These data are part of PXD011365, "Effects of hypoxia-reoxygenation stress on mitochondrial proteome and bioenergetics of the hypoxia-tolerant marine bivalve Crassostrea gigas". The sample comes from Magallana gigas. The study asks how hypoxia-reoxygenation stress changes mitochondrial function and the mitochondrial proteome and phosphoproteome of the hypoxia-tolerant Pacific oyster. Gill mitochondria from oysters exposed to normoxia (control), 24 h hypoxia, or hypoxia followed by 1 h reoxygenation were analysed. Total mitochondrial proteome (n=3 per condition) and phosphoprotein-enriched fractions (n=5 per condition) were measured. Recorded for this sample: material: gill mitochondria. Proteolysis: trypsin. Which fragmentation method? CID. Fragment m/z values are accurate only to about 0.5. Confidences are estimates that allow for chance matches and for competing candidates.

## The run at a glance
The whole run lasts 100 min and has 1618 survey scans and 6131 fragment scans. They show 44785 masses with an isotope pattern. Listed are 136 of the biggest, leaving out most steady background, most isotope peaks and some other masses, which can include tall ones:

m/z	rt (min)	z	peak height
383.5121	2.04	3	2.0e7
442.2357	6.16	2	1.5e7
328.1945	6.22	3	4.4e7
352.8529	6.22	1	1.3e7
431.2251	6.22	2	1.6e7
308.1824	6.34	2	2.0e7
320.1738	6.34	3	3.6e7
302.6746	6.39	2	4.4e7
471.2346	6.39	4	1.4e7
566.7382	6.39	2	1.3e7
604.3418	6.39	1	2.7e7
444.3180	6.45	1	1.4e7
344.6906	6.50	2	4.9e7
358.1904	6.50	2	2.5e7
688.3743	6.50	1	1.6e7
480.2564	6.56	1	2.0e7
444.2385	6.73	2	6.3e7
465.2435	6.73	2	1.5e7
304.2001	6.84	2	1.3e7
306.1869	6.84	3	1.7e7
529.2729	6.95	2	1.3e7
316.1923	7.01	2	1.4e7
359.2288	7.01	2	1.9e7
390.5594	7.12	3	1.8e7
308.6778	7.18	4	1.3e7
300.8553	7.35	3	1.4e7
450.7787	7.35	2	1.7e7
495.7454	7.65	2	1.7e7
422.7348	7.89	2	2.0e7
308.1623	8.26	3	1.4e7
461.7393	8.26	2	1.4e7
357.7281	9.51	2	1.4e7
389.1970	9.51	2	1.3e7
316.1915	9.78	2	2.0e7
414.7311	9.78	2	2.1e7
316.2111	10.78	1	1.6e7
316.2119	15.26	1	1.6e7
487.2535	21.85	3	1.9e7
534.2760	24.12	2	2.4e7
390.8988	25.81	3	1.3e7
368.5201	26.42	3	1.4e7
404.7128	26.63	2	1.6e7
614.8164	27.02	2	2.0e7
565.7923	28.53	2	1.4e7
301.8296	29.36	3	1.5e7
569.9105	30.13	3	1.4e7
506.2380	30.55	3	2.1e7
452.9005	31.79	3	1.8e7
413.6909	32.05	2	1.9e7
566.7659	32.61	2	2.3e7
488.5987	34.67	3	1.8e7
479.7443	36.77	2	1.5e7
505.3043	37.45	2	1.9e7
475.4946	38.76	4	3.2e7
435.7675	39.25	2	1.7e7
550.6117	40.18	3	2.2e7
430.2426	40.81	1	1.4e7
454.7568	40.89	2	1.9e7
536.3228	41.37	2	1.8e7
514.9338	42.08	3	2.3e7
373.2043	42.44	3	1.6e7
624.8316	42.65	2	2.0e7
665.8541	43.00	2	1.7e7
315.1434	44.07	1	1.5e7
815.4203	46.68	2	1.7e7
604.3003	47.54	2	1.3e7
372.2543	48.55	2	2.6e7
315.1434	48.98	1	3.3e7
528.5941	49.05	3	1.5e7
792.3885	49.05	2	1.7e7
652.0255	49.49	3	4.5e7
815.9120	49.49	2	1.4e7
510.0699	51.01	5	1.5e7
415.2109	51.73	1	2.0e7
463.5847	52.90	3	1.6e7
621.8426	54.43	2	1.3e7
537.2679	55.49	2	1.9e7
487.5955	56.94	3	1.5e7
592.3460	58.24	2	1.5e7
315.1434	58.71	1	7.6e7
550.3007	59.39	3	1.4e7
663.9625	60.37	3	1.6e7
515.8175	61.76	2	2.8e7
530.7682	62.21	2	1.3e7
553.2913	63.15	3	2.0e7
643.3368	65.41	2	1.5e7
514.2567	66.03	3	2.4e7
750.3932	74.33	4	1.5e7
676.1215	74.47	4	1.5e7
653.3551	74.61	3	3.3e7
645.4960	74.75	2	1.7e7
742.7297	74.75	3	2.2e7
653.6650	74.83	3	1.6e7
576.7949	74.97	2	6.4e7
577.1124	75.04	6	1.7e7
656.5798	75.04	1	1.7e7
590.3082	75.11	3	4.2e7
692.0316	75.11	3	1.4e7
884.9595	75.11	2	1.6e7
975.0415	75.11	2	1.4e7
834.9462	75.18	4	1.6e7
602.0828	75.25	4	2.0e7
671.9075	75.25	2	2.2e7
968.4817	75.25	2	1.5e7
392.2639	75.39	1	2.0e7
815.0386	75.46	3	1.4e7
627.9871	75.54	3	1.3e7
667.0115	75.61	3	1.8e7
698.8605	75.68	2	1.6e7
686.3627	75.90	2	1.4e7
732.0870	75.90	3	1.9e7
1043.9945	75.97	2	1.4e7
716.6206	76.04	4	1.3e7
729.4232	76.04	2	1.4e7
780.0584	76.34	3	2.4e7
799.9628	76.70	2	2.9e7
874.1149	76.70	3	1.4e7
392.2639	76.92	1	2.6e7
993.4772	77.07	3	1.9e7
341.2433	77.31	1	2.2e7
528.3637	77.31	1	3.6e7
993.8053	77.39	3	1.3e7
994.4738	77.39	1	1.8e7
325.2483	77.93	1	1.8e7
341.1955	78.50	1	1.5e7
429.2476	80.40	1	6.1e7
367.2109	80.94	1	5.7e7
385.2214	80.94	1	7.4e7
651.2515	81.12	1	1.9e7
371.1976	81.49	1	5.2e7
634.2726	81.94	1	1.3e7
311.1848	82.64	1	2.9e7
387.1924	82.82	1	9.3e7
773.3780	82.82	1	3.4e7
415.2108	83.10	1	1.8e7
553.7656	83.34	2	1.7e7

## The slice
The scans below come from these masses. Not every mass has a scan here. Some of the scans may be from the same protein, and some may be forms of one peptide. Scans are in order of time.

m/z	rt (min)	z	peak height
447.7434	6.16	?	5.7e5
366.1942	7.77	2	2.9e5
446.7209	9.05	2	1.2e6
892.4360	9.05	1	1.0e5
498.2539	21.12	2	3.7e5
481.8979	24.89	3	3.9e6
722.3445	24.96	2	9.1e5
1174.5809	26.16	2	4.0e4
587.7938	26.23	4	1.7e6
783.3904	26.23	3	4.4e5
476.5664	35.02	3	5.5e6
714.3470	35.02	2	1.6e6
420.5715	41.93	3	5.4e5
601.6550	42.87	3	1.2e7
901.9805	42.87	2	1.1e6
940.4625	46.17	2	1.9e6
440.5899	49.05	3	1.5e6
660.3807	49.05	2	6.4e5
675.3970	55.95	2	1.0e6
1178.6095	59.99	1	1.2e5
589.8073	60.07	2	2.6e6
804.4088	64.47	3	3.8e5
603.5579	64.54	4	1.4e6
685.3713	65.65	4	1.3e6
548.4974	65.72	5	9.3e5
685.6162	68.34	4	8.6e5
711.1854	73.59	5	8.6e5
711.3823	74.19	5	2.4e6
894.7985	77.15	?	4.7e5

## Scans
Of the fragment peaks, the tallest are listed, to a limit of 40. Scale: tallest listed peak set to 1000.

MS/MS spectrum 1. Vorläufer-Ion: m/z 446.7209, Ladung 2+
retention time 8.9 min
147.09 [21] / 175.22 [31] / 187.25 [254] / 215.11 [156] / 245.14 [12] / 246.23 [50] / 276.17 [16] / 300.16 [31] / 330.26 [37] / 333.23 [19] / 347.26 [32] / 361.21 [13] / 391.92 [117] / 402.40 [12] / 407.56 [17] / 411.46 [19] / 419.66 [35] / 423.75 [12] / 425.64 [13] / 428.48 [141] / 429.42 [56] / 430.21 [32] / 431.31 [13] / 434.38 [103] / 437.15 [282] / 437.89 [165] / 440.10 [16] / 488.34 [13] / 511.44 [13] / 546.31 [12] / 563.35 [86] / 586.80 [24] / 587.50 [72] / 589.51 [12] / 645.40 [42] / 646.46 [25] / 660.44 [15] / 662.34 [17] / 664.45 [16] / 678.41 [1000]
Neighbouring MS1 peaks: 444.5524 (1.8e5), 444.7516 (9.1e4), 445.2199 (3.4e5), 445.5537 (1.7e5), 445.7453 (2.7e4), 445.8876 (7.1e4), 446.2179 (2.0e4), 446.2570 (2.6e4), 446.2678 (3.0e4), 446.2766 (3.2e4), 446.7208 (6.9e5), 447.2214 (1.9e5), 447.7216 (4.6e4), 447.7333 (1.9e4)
Proposed sequence: TLDESATR (confident, 99%)
Source protein: glutamine--fructose-6-phosphate transaminase (isomerizing) (A0A8W8MY99, Magallana gigas)
Peaks accounted for:
| m/z | ion |
|---|---|
| 175.22 | y1+ |
| 347.26 | y3+ |
| 434.38 | y4+ |
| 563.35 | y5+ |
| 678.41 | y6+ |
| 215.11 | b2+ |
| 187.25 | a2+ |
| 437.89 | precursor-H2O++ |

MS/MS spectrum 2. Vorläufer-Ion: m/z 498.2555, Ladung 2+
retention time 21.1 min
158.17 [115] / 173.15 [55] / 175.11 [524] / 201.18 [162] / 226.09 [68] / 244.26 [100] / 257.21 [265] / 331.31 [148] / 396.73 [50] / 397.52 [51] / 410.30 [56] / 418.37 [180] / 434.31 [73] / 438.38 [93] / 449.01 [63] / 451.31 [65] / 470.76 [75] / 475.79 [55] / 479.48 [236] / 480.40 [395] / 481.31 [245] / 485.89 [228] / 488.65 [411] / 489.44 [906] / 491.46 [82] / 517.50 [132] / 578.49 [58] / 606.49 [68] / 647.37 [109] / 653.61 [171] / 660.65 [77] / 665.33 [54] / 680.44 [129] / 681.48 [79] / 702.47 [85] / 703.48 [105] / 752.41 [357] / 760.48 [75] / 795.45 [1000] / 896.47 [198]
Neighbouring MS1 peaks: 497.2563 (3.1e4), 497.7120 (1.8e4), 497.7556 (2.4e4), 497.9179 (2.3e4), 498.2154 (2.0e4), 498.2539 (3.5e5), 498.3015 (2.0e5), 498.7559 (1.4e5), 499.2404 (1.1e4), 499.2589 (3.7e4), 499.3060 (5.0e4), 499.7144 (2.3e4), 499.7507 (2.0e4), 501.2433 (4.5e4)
Proposed sequence: VTDYVSSPK (confident, 99%)
Source protein: ELMO domain-containing protein (A0A8W8JMF7, Magallana gigas)
Peaks accounted for:
| m/z | ion |
|---|---|
| 244.26 | y2+ |
| 331.31 | y3+ |
| 418.37 | y4+ |
| 517.50 | y5+ |
| 680.44 | y6+ |
| 795.45 | y7+ |
| 896.47 | y8+ |
| 449.01 | y8++ |
| 201.18 | b2+ |
| 578.49 | b5+ |
| 665.33 | b6+ |
| 752.41 | b7+ |
| 647.37 | b6-H2O+ |
| 173.15 | a2+ |
| 451.31 | a4+ |
| 489.44 | precursor-H2O++ |

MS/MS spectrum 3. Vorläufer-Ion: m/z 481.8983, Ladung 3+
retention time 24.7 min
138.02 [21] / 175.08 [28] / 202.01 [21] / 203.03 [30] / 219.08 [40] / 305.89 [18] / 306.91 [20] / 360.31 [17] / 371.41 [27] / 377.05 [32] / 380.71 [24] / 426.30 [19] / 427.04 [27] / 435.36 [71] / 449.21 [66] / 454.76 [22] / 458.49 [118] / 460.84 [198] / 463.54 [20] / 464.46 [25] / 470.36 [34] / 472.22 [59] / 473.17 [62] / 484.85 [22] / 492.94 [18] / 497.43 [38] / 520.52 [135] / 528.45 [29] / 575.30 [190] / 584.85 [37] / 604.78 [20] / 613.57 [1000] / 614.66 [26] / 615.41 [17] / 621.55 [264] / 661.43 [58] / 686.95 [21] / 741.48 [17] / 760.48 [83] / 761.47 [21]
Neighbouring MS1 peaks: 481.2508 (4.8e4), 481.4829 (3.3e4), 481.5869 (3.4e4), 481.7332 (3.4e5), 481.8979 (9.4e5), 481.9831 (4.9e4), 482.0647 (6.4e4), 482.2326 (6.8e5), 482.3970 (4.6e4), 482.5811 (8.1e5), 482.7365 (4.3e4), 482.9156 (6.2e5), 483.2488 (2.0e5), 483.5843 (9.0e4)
Proposed sequence: AM[Oxidation]GEAVQMIHQGR (confident, 99%)
Source protein: 10-formyltetrahydrofolate dehydrogenase (A0A8W8LWV5, Magallana gigas)
Peaks accounted for:
| m/z | ion |
|---|---|
| 175.08 | y1+ |
| 497.43 | y4+ |
| 741.48 | y6+ |
| 371.41 | y6++ |
| 435.36 | y7++ |
| 484.85 | y8++ |
| 520.52 | y9++ |
| 584.85 | y10++ |
| 613.57 | y11++ |
| 686.95 | y12++ |
| 458.49 | y12+++ |
| 219.08 | b2+ |
| 575.30 | b6+ |

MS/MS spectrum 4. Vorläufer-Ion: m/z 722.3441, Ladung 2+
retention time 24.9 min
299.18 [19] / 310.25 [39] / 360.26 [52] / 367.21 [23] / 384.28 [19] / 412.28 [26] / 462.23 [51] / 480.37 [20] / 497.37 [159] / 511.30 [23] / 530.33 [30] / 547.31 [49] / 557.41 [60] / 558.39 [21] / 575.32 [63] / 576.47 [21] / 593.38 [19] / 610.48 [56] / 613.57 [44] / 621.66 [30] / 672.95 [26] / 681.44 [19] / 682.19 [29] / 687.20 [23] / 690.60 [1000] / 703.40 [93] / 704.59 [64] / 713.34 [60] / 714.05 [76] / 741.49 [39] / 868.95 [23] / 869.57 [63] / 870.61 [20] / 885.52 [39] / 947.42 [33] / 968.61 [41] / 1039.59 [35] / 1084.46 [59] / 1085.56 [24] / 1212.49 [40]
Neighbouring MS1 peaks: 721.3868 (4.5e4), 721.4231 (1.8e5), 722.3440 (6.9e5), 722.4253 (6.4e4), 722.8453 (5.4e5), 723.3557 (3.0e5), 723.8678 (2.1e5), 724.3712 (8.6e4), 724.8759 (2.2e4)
The same neutral mass as scan 3, at another charge and at about the same time. Recurring here: that scan's b6+, y4+, y6+ and y11++.
Proposed sequence: AM[Oxidation]GEAVQMIHQGR (confident, 99%)
Source protein: 10-formyltetrahydrofolate dehydrogenase (A0A8W8LWV5, Magallana gigas)
Peaks accounted for:
| m/z | ion |
|---|---|
| 360.26 | y3+ |
| 497.37 | y4+ |
| 610.48 | y5+ |
| 741.49 | y6+ |
| 869.57 | y7+ |
| 968.61 | y8+ |
| 1039.59 | y9+ |
| 613.57 | y11++ |
| 575.32 | b6+ |
| 703.40 | b7+ |
| 947.42 | b9+ |
| 1084.46 | b10+ |
| 1212.49 | b11+ |
| 480.37 | y4-NH3+ |
| 593.38 | y5-NH3+ |
| 557.41 | b6-H2O+ |
| 547.31 | a6+ |
| 558.39 | b6-H2O+ 13C |
| 576.47 | b6+ 13C |
| 870.61 | y7+ 13C |
| 1085.56 | b10+ 13C |

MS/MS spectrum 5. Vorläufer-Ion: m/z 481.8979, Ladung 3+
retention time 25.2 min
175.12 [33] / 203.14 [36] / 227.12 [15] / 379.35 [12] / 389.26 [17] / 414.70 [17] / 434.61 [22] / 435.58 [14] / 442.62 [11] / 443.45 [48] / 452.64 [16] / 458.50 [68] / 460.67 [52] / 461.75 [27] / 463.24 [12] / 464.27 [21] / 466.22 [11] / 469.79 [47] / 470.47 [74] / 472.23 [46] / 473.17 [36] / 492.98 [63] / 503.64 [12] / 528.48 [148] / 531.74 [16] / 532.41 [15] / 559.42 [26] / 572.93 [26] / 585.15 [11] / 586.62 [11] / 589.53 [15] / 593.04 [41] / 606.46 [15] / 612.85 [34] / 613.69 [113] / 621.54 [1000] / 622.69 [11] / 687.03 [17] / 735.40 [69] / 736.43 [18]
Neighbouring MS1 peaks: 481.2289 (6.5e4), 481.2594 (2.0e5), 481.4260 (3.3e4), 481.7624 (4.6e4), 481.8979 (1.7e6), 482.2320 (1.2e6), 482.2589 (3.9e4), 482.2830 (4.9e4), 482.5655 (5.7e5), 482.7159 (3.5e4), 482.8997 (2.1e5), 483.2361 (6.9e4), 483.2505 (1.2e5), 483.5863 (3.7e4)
Proposed sequence: AMGEAVQM[Oxidation]IHQGR (confident, 99%)
Source protein: 10-formyltetrahydrofolate dehydrogenase (A0A8W8LWV5, Magallana gigas)
Peaks accounted for:
| m/z | ion |
|---|---|
| 443.45 | y7++ |
| 492.98 | y8++ |
| 528.48 | y9++ |
| 593.04 | y10++ |
| 621.54 | y11++ |
| 203.14 | b2+ |
| 559.42 | b6+ |

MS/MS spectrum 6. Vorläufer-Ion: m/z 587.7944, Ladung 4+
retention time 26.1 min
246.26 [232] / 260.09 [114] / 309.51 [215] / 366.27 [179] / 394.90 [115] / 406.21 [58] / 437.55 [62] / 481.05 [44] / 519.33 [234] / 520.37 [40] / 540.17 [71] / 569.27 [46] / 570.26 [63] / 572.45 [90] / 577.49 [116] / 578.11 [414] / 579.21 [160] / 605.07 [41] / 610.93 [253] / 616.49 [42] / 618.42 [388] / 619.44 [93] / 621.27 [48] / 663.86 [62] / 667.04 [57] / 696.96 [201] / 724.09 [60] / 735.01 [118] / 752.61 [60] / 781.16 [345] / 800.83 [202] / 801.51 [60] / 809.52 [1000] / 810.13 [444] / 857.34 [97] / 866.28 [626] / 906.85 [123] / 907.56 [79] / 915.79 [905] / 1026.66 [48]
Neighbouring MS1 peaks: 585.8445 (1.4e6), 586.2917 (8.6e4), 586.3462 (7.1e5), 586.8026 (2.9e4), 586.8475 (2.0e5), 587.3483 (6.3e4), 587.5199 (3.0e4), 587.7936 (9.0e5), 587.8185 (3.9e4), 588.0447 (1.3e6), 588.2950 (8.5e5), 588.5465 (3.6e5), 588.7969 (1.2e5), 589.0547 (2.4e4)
Proposed sequence: HGNPIVLGNNDDKETQQQVNK (confident, 99%)
Source protein: glutamine--fructose-6-phosphate transaminase (isomerizing) (A0A8W8MY99, Magallana gigas)
Peaks accounted for:
| m/z | ion |
|---|---|
| 616.49 | y5+ |
| 667.04 | y11++ |
| 724.09 | y12++ |
| 781.16 | y13++ |
| 809.52 | y14++ |
| 540.17 | y14+++ |
| 866.28 | y15++ |
| 578.11 | y15+++ |
| 915.79 | y16++ |
| 610.93 | y16+++ |
| 406.21 | b4+ |
| 519.33 | b5+ |
| 260.09 | b5++ |
| 618.42 | b6+ |
| 366.27 | b7++ |
| 394.90 | b8++ |
| 752.61 | b14++ |
| 621.27 | b17+++ |
| 663.86 | b18+++ |
| 696.96 | b19+++ |
| 735.01 | b20+++ |
| 800.83 | y14-H2O++ or y14-NH3++ |
| 520.37 | b5+ 13C |
| 619.44 | b6+ 13C |

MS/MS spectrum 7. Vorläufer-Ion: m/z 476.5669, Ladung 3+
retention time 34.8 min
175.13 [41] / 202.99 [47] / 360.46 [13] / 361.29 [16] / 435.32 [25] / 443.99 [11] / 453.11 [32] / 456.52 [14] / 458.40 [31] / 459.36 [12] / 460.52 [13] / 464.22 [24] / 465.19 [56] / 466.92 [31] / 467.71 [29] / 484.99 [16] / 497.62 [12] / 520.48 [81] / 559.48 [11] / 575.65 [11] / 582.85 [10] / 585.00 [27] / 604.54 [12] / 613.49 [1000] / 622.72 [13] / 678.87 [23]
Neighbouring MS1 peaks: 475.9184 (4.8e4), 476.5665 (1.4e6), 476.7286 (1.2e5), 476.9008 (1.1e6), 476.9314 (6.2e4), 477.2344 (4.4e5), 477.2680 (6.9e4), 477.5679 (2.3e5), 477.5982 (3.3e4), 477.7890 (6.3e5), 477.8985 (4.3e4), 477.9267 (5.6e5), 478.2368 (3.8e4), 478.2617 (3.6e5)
Relative to scan 5, the neutral mass is about 15.99 Da lighter. Moved by the same mass, divided by the ion's charge: that scan's y7++ to 435.32, y9++ to 520.48, y10++ to 585.00, y11++ to 613.49.
Proposed sequence: AMGEAVQMIHQGR (confident, 99%)
Source protein: 10-formyltetrahydrofolate dehydrogenase (A0A8W8LWV5, Magallana gigas)
Peaks accounted for:
| m/z | ion |
|---|---|
| 435.32 | y7++ |
| 520.48 | y9++ |
| 585.00 | y10++ |
| 613.49 | y11++ |

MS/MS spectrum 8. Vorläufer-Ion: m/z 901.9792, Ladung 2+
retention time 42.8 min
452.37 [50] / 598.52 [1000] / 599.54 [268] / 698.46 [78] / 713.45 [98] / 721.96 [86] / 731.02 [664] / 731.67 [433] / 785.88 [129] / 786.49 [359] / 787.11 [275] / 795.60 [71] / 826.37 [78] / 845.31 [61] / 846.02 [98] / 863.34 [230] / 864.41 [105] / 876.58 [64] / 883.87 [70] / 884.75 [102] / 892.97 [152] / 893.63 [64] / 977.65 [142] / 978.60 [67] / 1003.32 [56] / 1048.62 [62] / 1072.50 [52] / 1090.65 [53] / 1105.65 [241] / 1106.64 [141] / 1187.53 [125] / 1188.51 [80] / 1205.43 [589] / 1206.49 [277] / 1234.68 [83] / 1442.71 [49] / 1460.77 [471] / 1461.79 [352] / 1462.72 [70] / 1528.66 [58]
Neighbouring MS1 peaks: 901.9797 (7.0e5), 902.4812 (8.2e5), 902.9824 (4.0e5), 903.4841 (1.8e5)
Proposed sequence: ITQPEEGATYDPLLKK (confident, 99%)
Source protein: 10-formyltetrahydrofolate dehydrogenase (A0A8W8LWV5, Magallana gigas)
Peaks accounted for:
| m/z | ion |
|---|---|
| 598.52 | y5+ |
| 713.45 | y6+ |
| 876.58 | y7+ |
| 977.65 | y8+ |
| 1048.62 | y9+ |
| 1105.65 | y10+ |
| 1234.68 | y11+ |
| 1460.77 | y13+ |
| 731.02 | y13++ |
| 845.31 | y15++ |
| 698.46 | b6+ |
| 826.37 | b8+ |
| 1090.65 | b10+ |
| 1205.43 | b11+ |
| 1528.66 | b14+ |
| 1442.71 | y13-H2O+ |
| 721.96 | y13-H2O++ |
| 785.88 | y14-H2O++ |
| 1072.50 | b10-H2O+ |
| 1187.53 | b11-H2O+ |
| 892.97 | precursor-H2O++ |
| 599.54 | y5+ 13C |
| 978.60 | y8+ 13C |
| 1106.64 | y10+ 13C |
| 1206.49 | b11+ 13C |
| 1461.79 | y13+ 13C |

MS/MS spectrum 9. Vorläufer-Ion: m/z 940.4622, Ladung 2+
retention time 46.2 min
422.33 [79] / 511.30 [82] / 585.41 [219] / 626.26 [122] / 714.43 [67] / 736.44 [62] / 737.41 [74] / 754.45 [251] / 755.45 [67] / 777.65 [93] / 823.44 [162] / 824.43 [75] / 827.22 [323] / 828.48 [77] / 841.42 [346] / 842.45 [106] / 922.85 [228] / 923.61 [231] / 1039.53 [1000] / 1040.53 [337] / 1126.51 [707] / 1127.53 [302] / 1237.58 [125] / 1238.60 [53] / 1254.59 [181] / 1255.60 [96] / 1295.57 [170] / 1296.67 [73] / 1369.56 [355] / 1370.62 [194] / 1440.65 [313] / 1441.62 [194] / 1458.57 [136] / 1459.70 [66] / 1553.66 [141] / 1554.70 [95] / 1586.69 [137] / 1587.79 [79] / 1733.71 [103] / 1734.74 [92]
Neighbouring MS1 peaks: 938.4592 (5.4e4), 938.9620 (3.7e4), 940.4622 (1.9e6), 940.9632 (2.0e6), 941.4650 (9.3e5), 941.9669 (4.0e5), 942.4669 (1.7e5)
Proposed sequence: VQVLADQSPNNEYQFK (confident, 99%)
Source protein: Neural cell adhesion molecule 1 (A0A8W8L5W6, Magallana gigas)
Peaks accounted for:
| m/z | ion |
|---|---|
| 585.41 | y4+ |
| 714.43 | y5+ |
| 828.48 | y6+ |
| 1039.53 | y8+ |
| 1126.51 | y9+ |
| 1254.59 | y10+ |
| 1369.56 | y11+ |
| 1440.65 | y12+ |
| 1553.66 | y13+ |
| 777.65 | y13++ |
| 827.22 | y14++ |
| 511.30 | b5+ |
| 626.26 | b6+ |
| 754.45 | b7+ |
| 841.42 | b8+ |
| 1295.57 | b12+ |
| 1458.57 | b13+ |
| 1586.69 | b14+ |
| 1733.71 | b15+ |
| 1237.58 | y10-NH3+ |
| 736.44 | b7-H2O+ |
| 737.41 | b7-NH3+ |
| 823.44 | b8-H2O+ |
| 755.45 | b7+ 13C |
| 842.45 | b8+ 13C |
| 1040.53 | y8+ 13C |
| 1127.53 | y9+ 13C |
| 1238.60 | y10-NH3+ 13C |
| 1255.60 | y10+ 13C |
| 1296.67 | b12+ 13C |
| 1370.62 | y11+ 13C |
| 1459.70 | b13+ 13C |
| 1554.70 | y13+ 13C |
| 1587.79 | b14+ 13C |
| 1734.74 | b15+ 13C |

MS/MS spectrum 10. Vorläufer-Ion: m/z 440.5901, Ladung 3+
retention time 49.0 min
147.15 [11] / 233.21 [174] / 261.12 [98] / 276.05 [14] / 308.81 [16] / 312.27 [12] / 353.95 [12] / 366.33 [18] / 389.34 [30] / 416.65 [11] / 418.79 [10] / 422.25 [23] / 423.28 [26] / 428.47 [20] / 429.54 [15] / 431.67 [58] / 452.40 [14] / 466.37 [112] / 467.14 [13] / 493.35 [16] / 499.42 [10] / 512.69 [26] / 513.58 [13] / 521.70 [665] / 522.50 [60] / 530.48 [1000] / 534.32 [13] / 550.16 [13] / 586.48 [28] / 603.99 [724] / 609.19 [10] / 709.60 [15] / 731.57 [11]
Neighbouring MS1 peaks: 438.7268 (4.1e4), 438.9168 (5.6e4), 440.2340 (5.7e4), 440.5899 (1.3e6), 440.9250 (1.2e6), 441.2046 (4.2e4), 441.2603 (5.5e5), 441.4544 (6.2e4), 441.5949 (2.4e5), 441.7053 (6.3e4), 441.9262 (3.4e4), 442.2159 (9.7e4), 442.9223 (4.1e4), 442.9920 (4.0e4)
Proposed sequence: LFQSIDKVIEK (confident, 99%)
Source protein: 78 kDa glucose-regulated protein (CGI_10028173, K1S3J4, Magallana gigas)
Peaks accounted for:
| m/z | ion |
|---|---|
| 530.48 | y9++ |
| 603.99 | y10++ |
| 261.12 | b2+ |
| 233.21 | a2+ |
| 466.37 | y8++ or b8++ |

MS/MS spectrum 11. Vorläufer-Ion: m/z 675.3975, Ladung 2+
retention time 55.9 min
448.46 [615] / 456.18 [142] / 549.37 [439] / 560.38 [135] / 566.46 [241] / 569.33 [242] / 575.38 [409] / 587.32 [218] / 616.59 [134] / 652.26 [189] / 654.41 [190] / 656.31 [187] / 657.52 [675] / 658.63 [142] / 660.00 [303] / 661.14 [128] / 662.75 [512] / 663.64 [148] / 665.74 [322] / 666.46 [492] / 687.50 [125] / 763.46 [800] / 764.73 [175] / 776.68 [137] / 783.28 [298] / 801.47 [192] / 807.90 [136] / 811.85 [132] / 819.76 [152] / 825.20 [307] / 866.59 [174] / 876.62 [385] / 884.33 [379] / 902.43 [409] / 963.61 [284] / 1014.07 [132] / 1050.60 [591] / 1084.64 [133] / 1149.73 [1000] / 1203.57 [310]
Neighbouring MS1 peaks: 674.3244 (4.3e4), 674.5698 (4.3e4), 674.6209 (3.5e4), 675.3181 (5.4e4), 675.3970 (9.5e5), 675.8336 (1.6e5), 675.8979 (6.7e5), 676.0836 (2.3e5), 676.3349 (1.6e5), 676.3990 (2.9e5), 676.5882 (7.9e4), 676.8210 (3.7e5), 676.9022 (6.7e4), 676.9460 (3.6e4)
Proposed sequence: TVVSSLTITSLTK (confident, 99%)
Source protein: Neural cell adhesion molecule 1 (A0A8W8L5W6, Magallana gigas)
Peaks accounted for:
| m/z | ion |
|---|---|
| 448.46 | y4+ |
| 549.37 | y5+ |
| 763.46 | y7+ |
| 876.62 | y8+ |
| 963.61 | y9+ |
| 1050.60 | y10+ |
| 1149.73 | y11+ |
| 575.38 | y11++ |
| 587.32 | b6+ |
| 801.47 | b8+ |
| 902.43 | b9+ |
| 1203.57 | b12+ |
| 566.46 | y11-H2O++ |
| 456.18 | b5-H2O+ |
| 569.33 | b6-H2O+ |
| 1084.64 | b11-H2O+ |
| 666.46 | precursor-H2O++ |

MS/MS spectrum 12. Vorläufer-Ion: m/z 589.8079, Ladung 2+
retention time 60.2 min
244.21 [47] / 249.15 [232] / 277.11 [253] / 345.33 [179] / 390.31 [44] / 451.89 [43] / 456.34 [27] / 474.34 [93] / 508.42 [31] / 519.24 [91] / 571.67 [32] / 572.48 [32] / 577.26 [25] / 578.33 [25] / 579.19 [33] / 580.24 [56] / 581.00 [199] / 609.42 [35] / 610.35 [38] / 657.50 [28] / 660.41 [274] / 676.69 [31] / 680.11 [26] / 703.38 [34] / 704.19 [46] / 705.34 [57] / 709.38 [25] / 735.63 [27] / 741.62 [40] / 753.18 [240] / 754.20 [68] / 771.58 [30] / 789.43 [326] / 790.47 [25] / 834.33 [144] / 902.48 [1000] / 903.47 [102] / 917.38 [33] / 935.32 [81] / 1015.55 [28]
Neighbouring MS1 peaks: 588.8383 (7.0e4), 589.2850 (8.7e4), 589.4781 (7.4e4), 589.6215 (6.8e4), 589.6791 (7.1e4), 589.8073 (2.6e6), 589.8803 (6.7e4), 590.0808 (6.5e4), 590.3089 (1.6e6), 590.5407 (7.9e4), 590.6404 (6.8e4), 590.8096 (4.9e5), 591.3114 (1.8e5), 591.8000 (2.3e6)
Proposed sequence: YLLEWETPK (confident, 99%)
Source protein: Neural cell adhesion molecule 1 (A0A8W8L5W6, Magallana gigas)
Peaks accounted for:
| m/z | ion |
|---|---|
| 244.21 | y2+ |
| 345.33 | y3+ |
| 474.34 | y4+ |
| 660.41 | y5+ |
| 789.43 | y6+ |
| 902.48 | y7+ |
| 451.89 | y7++ |
| 1015.55 | y8+ |
| 508.42 | y8++ |
| 277.11 | b2+ |
| 390.31 | b3+ |
| 519.24 | b4+ |
| 705.34 | b5+ |
| 834.33 | b6+ |
| 935.32 | b7+ |
| 456.34 | y4-H2O+ |
| 917.38 | b7-H2O+ |
| 249.15 | a2+ |
| 581.00 | precursor-H2O++ |
| 790.47 | y6+ 13C |
| 903.47 | y7+ 13C |

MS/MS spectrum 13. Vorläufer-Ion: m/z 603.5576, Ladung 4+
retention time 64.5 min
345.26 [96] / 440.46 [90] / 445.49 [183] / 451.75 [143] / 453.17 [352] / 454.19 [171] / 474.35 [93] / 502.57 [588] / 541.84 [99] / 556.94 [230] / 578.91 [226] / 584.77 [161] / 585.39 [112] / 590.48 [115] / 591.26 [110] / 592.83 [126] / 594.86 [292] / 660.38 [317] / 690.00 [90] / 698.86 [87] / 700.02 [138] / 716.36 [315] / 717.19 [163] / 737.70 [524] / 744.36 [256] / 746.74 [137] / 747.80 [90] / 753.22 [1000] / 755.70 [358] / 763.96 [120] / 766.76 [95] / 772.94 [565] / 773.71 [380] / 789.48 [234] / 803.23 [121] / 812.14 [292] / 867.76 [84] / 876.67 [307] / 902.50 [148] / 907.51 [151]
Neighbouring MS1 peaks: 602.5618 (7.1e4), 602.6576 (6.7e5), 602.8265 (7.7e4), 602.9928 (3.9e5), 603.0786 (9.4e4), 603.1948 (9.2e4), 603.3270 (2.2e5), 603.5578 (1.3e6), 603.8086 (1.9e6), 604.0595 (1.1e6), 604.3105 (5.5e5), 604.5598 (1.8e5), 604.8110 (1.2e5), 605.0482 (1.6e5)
Relative to scan 12, this peptide measures about 1232.60 Da heavier. Recurring here: that scan's y3+, y4+, y5+, y6+, y7+ and y7++.
Proposed sequence: NSLKDGEYPTKYLLEWETPK (confident, 99%)
Source protein: Neural cell adhesion molecule 1 (A0A8W8L5W6, Magallana gigas)
Peaks accounted for:
| m/z | ion |
|---|---|
| 345.26 | y3+ |
| 474.35 | y4+ |
| 660.38 | y5+ |
| 789.48 | y6+ |
| 902.50 | y7+ |
| 451.75 | y7++ |
| 753.22 | y12++ |
| 556.94 | y13+++ |
| 700.02 | y17+++ |
| 737.70 | y18+++ |
| 766.76 | y19+++ |
| 744.36 | b7+ |
| 907.51 | b8+ |
| 698.86 | b12++ |
| 812.14 | b14++ |
| 876.67 | b15++ |
| 716.36 | a7+ |
| 690.00 | b12-H2O++ or b17+++ |
| 755.70 | b13++ or b19+++ |

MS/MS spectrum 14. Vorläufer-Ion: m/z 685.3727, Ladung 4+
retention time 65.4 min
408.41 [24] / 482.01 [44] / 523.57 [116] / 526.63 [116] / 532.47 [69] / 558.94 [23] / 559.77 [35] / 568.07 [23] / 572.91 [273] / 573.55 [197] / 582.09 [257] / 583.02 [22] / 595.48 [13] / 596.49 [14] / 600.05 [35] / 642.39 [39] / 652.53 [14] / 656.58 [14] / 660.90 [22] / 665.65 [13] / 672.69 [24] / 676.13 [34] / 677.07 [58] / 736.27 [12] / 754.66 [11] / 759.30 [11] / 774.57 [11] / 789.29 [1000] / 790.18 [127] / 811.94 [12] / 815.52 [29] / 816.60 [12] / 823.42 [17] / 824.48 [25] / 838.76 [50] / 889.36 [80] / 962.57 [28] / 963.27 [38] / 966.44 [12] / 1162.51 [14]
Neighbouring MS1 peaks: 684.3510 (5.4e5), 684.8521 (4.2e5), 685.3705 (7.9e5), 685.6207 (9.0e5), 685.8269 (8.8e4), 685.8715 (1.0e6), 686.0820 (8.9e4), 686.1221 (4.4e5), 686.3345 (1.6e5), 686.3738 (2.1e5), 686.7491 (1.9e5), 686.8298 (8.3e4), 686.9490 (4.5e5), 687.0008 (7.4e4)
Proposed sequence: DGHHIVGVFTVPDVNGKPDPLALAAAK (probable, 90%)
Source protein: 10-formyltetrahydrofolate dehydrogenase (A0A8W8LWV5, Magallana gigas)
Peaks accounted for:
| m/z | ion |
|---|---|
| 789.29 | y16++ |
| 526.63 | y16+++ |
| 838.76 | y17++ |
| 889.36 | y18++ |
| 815.52 | b8+ |
| 408.41 | b8++ |
| 482.01 | b9++ |
| 582.09 | b11++ |
| 523.57 | b10-H2O++ |
| 572.91 | b11-H2O++ |
| 816.60 | b8+ 13C |

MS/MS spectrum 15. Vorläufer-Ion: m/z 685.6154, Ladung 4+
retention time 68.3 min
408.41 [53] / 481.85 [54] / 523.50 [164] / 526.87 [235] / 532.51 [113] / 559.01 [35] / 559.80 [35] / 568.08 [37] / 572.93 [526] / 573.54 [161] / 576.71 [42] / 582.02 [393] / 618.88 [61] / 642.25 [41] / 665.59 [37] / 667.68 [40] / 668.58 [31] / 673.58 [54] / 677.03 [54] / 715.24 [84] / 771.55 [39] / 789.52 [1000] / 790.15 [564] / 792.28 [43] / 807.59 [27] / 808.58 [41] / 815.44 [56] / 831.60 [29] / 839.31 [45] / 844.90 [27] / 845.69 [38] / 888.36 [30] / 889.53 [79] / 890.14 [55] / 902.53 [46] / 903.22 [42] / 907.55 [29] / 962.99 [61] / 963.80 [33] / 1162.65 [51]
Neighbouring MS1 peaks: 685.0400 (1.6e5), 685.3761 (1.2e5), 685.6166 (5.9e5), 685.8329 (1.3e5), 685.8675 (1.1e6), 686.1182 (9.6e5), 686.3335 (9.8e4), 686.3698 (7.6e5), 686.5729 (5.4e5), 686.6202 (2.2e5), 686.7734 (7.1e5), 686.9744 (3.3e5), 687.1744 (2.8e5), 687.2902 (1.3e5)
Proposed sequence: DGHHIVGVFTVPDVN[Deamidated]GKPDPLALAAAK (possible, 45%) or none of these (possible, 55%)
Source protein: 10-formyltetrahydrofolate dehydrogenase (A0A8W8LWV5, Magallana gigas), if the peptide is right
Peaks accounted for:
| m/z | ion |
|---|---|
| 789.52 | y16++ |
| 526.87 | y16+++ |
| 889.53 | y18++ |
| 962.99 | y19++ |
| 815.44 | b8+ |
| 408.41 | b8++ |
| 481.85 | b9++ |
| 532.51 | b10++ |
| 1162.65 | b11+ |
| 582.02 | b11++ |
| 523.50 | b10-H2O++ |
| 572.93 | b11-H2O++ |

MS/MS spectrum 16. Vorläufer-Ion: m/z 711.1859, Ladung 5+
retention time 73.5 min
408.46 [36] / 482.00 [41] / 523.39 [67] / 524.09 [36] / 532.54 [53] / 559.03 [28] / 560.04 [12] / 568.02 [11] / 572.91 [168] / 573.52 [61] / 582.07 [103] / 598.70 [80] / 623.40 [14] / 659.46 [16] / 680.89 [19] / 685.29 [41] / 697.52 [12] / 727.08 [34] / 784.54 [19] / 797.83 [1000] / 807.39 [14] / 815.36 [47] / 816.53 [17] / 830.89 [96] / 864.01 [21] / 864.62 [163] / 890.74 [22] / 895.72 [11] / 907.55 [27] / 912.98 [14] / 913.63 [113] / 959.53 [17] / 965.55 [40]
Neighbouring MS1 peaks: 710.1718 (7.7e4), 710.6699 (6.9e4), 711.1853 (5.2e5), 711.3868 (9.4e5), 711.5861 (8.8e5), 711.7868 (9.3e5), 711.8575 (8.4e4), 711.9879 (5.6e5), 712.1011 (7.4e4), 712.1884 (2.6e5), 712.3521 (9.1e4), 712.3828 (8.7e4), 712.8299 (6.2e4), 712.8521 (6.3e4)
Compared with scan 14, the neutral mass is about 813.43 Da heavier. Shared peaks include scan 14's b8++, b9++ and b11++. Moved by the same mass, divided by the ion's charge: scan 14's y16+++ to 797.83 (y23+++ here).
Proposed sequence: DGHHIVGVFTVPDVNGKPDPLALAAAKDNIPVFK (probable, 90%)
Source protein: 10-formyltetrahydrofolate dehydrogenase (A0A8W8LWV5, Magallana gigas)
Peaks accounted for:
| m/z | ion |
|---|---|
| 890.74 | y17++ |
| 797.83 | y23+++ |
| 830.89 | y24+++ |
| 913.63 | y26+++ |
| 408.46 | b8++ |
| 482.00 | b9++ |
| 582.07 | b11++ |
| 572.91 | b11-H2O++ |

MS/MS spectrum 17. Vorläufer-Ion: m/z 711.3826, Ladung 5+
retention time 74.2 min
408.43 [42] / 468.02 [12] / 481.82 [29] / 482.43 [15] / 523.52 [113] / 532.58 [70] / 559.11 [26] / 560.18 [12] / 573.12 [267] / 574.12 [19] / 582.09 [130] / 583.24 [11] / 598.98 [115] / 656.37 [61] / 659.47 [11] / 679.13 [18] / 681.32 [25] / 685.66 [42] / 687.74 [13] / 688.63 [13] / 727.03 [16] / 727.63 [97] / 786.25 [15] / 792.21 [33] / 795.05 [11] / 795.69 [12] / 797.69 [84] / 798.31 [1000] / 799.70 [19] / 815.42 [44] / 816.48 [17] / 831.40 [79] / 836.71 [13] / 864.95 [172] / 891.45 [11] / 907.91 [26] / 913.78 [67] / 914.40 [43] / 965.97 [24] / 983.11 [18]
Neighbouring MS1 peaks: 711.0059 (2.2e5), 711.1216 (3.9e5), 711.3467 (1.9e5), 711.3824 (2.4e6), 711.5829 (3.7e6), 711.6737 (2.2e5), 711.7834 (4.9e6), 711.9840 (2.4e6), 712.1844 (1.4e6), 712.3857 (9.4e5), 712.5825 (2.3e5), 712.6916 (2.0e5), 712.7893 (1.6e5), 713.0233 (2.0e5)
Proposed sequence: DGHHIVGVFTVPDVN[Deamidated]GKPDPLALAAAKDNIPVFK (possible, 50%) or none of these (possible, 50%)
Source protein: 10-formyltetrahydrofolate dehydrogenase (A0A8W8LWV5, Magallana gigas), if the peptide is right
Peaks accounted for:
| m/z | ion |
|---|---|
| 913.78 | y26+++ |
| 408.43 | b8++ |
| 481.82 | b9++ |
| 582.09 | b11++ |
| 523.52 | b10-H2O++ or y15+++ |

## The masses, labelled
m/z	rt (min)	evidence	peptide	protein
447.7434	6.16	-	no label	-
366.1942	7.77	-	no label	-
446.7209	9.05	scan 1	TLDESATR	glutamine--fructose-6-phosphate transaminase (isomerizing) (A0A8W8MY99)
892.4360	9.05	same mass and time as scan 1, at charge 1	TLDESATR	glutamine--fructose-6-phosphate transaminase (isomerizing) (A0A8W8MY99)
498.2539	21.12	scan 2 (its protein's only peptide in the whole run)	VTDYVSSPK	ELMO domain-containing protein (A0A8W8JMF7) (rests on one peptide)
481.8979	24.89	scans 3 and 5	AM[Oxidation]GEAVQMIHQGR	10-formyltetrahydrofolate dehydrogenase (A0A8W8LWV5)
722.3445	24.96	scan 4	AM[Oxidation]GEAVQMIHQGR	10-formyltetrahydrofolate dehydrogenase (A0A8W8LWV5)
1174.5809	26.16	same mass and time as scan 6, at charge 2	HGNPIVLGNNDDKETQQQVNK	glutamine--fructose-6-phosphate transaminase (isomerizing) (A0A8W8MY99)
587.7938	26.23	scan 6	HGNPIVLGNNDDKETQQQVNK	glutamine--fructose-6-phosphate transaminase (isomerizing) (A0A8W8MY99)
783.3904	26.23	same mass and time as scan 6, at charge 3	HGNPIVLGNNDDKETQQQVNK	glutamine--fructose-6-phosphate transaminase (isomerizing) (A0A8W8MY99)
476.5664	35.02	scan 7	AMGEAVQMIHQGR	10-formyltetrahydrofolate dehydrogenase (A0A8W8LWV5)
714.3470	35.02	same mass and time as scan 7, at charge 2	AMGEAVQMIHQGR	10-formyltetrahydrofolate dehydrogenase (A0A8W8LWV5)
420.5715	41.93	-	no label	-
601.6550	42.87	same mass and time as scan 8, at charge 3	ITQPEEGATYDPLLKK	10-formyltetrahydrofolate dehydrogenase (A0A8W8LWV5)
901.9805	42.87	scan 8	ITQPEEGATYDPLLKK	10-formyltetrahydrofolate dehydrogenase (A0A8W8LWV5)
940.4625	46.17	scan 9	VQVLADQSPNNEYQFK	Neural cell adhesion molecule 1 (A0A8W8L5W6)
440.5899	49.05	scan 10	LFQSIDKVIEK	78 kDa glucose-regulated protein (K1S3J4)
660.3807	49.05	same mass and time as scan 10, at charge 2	LFQSIDKVIEK	78 kDa glucose-regulated protein (K1S3J4)
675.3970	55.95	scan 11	TVVSSLTITSLTK	Neural cell adhesion molecule 1 (A0A8W8L5W6)
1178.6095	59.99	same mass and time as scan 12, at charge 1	YLLEWETPK	Neural cell adhesion molecule 1 (A0A8W8L5W6)
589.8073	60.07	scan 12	YLLEWETPK	Neural cell adhesion molecule 1 (A0A8W8L5W6)
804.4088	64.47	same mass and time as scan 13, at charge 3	NSLKDGEYPTKYLLEWETPK	Neural cell adhesion molecule 1 (A0A8W8L5W6)
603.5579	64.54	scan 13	NSLKDGEYPTKYLLEWETPK	Neural cell adhesion molecule 1 (A0A8W8L5W6)
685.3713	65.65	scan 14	DGHHIVGVFTVPDVNGKPDPLALAAAK	10-formyltetrahydrofolate dehydrogenase (A0A8W8LWV5)
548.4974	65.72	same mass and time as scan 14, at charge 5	DGHHIVGVFTVPDVNGKPDPLALAAAK	10-formyltetrahydrofolate dehydrogenase (A0A8W8LWV5)
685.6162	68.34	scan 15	DGHHIVGVFTVPDVN[Deamidated]GKPDPLALAAAK (only a guess)	10-formyltetrahydrofolate dehydrogenase (A0A8W8LWV5), if the peptide is right
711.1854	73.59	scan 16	DGHHIVGVFTVPDVNGKPDPLALAAAKDNIPVFK	10-formyltetrahydrofolate dehydrogenase (A0A8W8LWV5)
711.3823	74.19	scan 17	DGHHIVGVFTVPDVN[Deamidated]GKPDPLALAAAKDNIPVFK (only a guess)	10-formyltetrahydrofolate dehydrogenase (A0A8W8LWV5), if the peptide is right
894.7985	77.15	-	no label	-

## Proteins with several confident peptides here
- Scans 1 and 6: 2 peptides of glutamine--fructose-6-phosphate transaminase (isomerizing) (A0A8W8MY99, Magallana gigas). These scans cover residues 312-319 and 628-648 of its 696 residues.
- Scans 3, 4, 5, 7, 8, 14 and 16: 4 peptides of 10-formyltetrahydrofolate dehydrogenase (A0A8W8LWV5, Magallana gigas). These scans cover residues 22-55, 175-187 and 191-206 of its 904 residues. Scans 15 and 17 may belong here too.
- Scans 9, 11, 12 and 13: 4 peptides of Neural cell adhesion molecule 1 (A0A8W8L5W6, Magallana gigas). These scans cover residues 371-383, 626-645 and 661-676 of its 909 residues.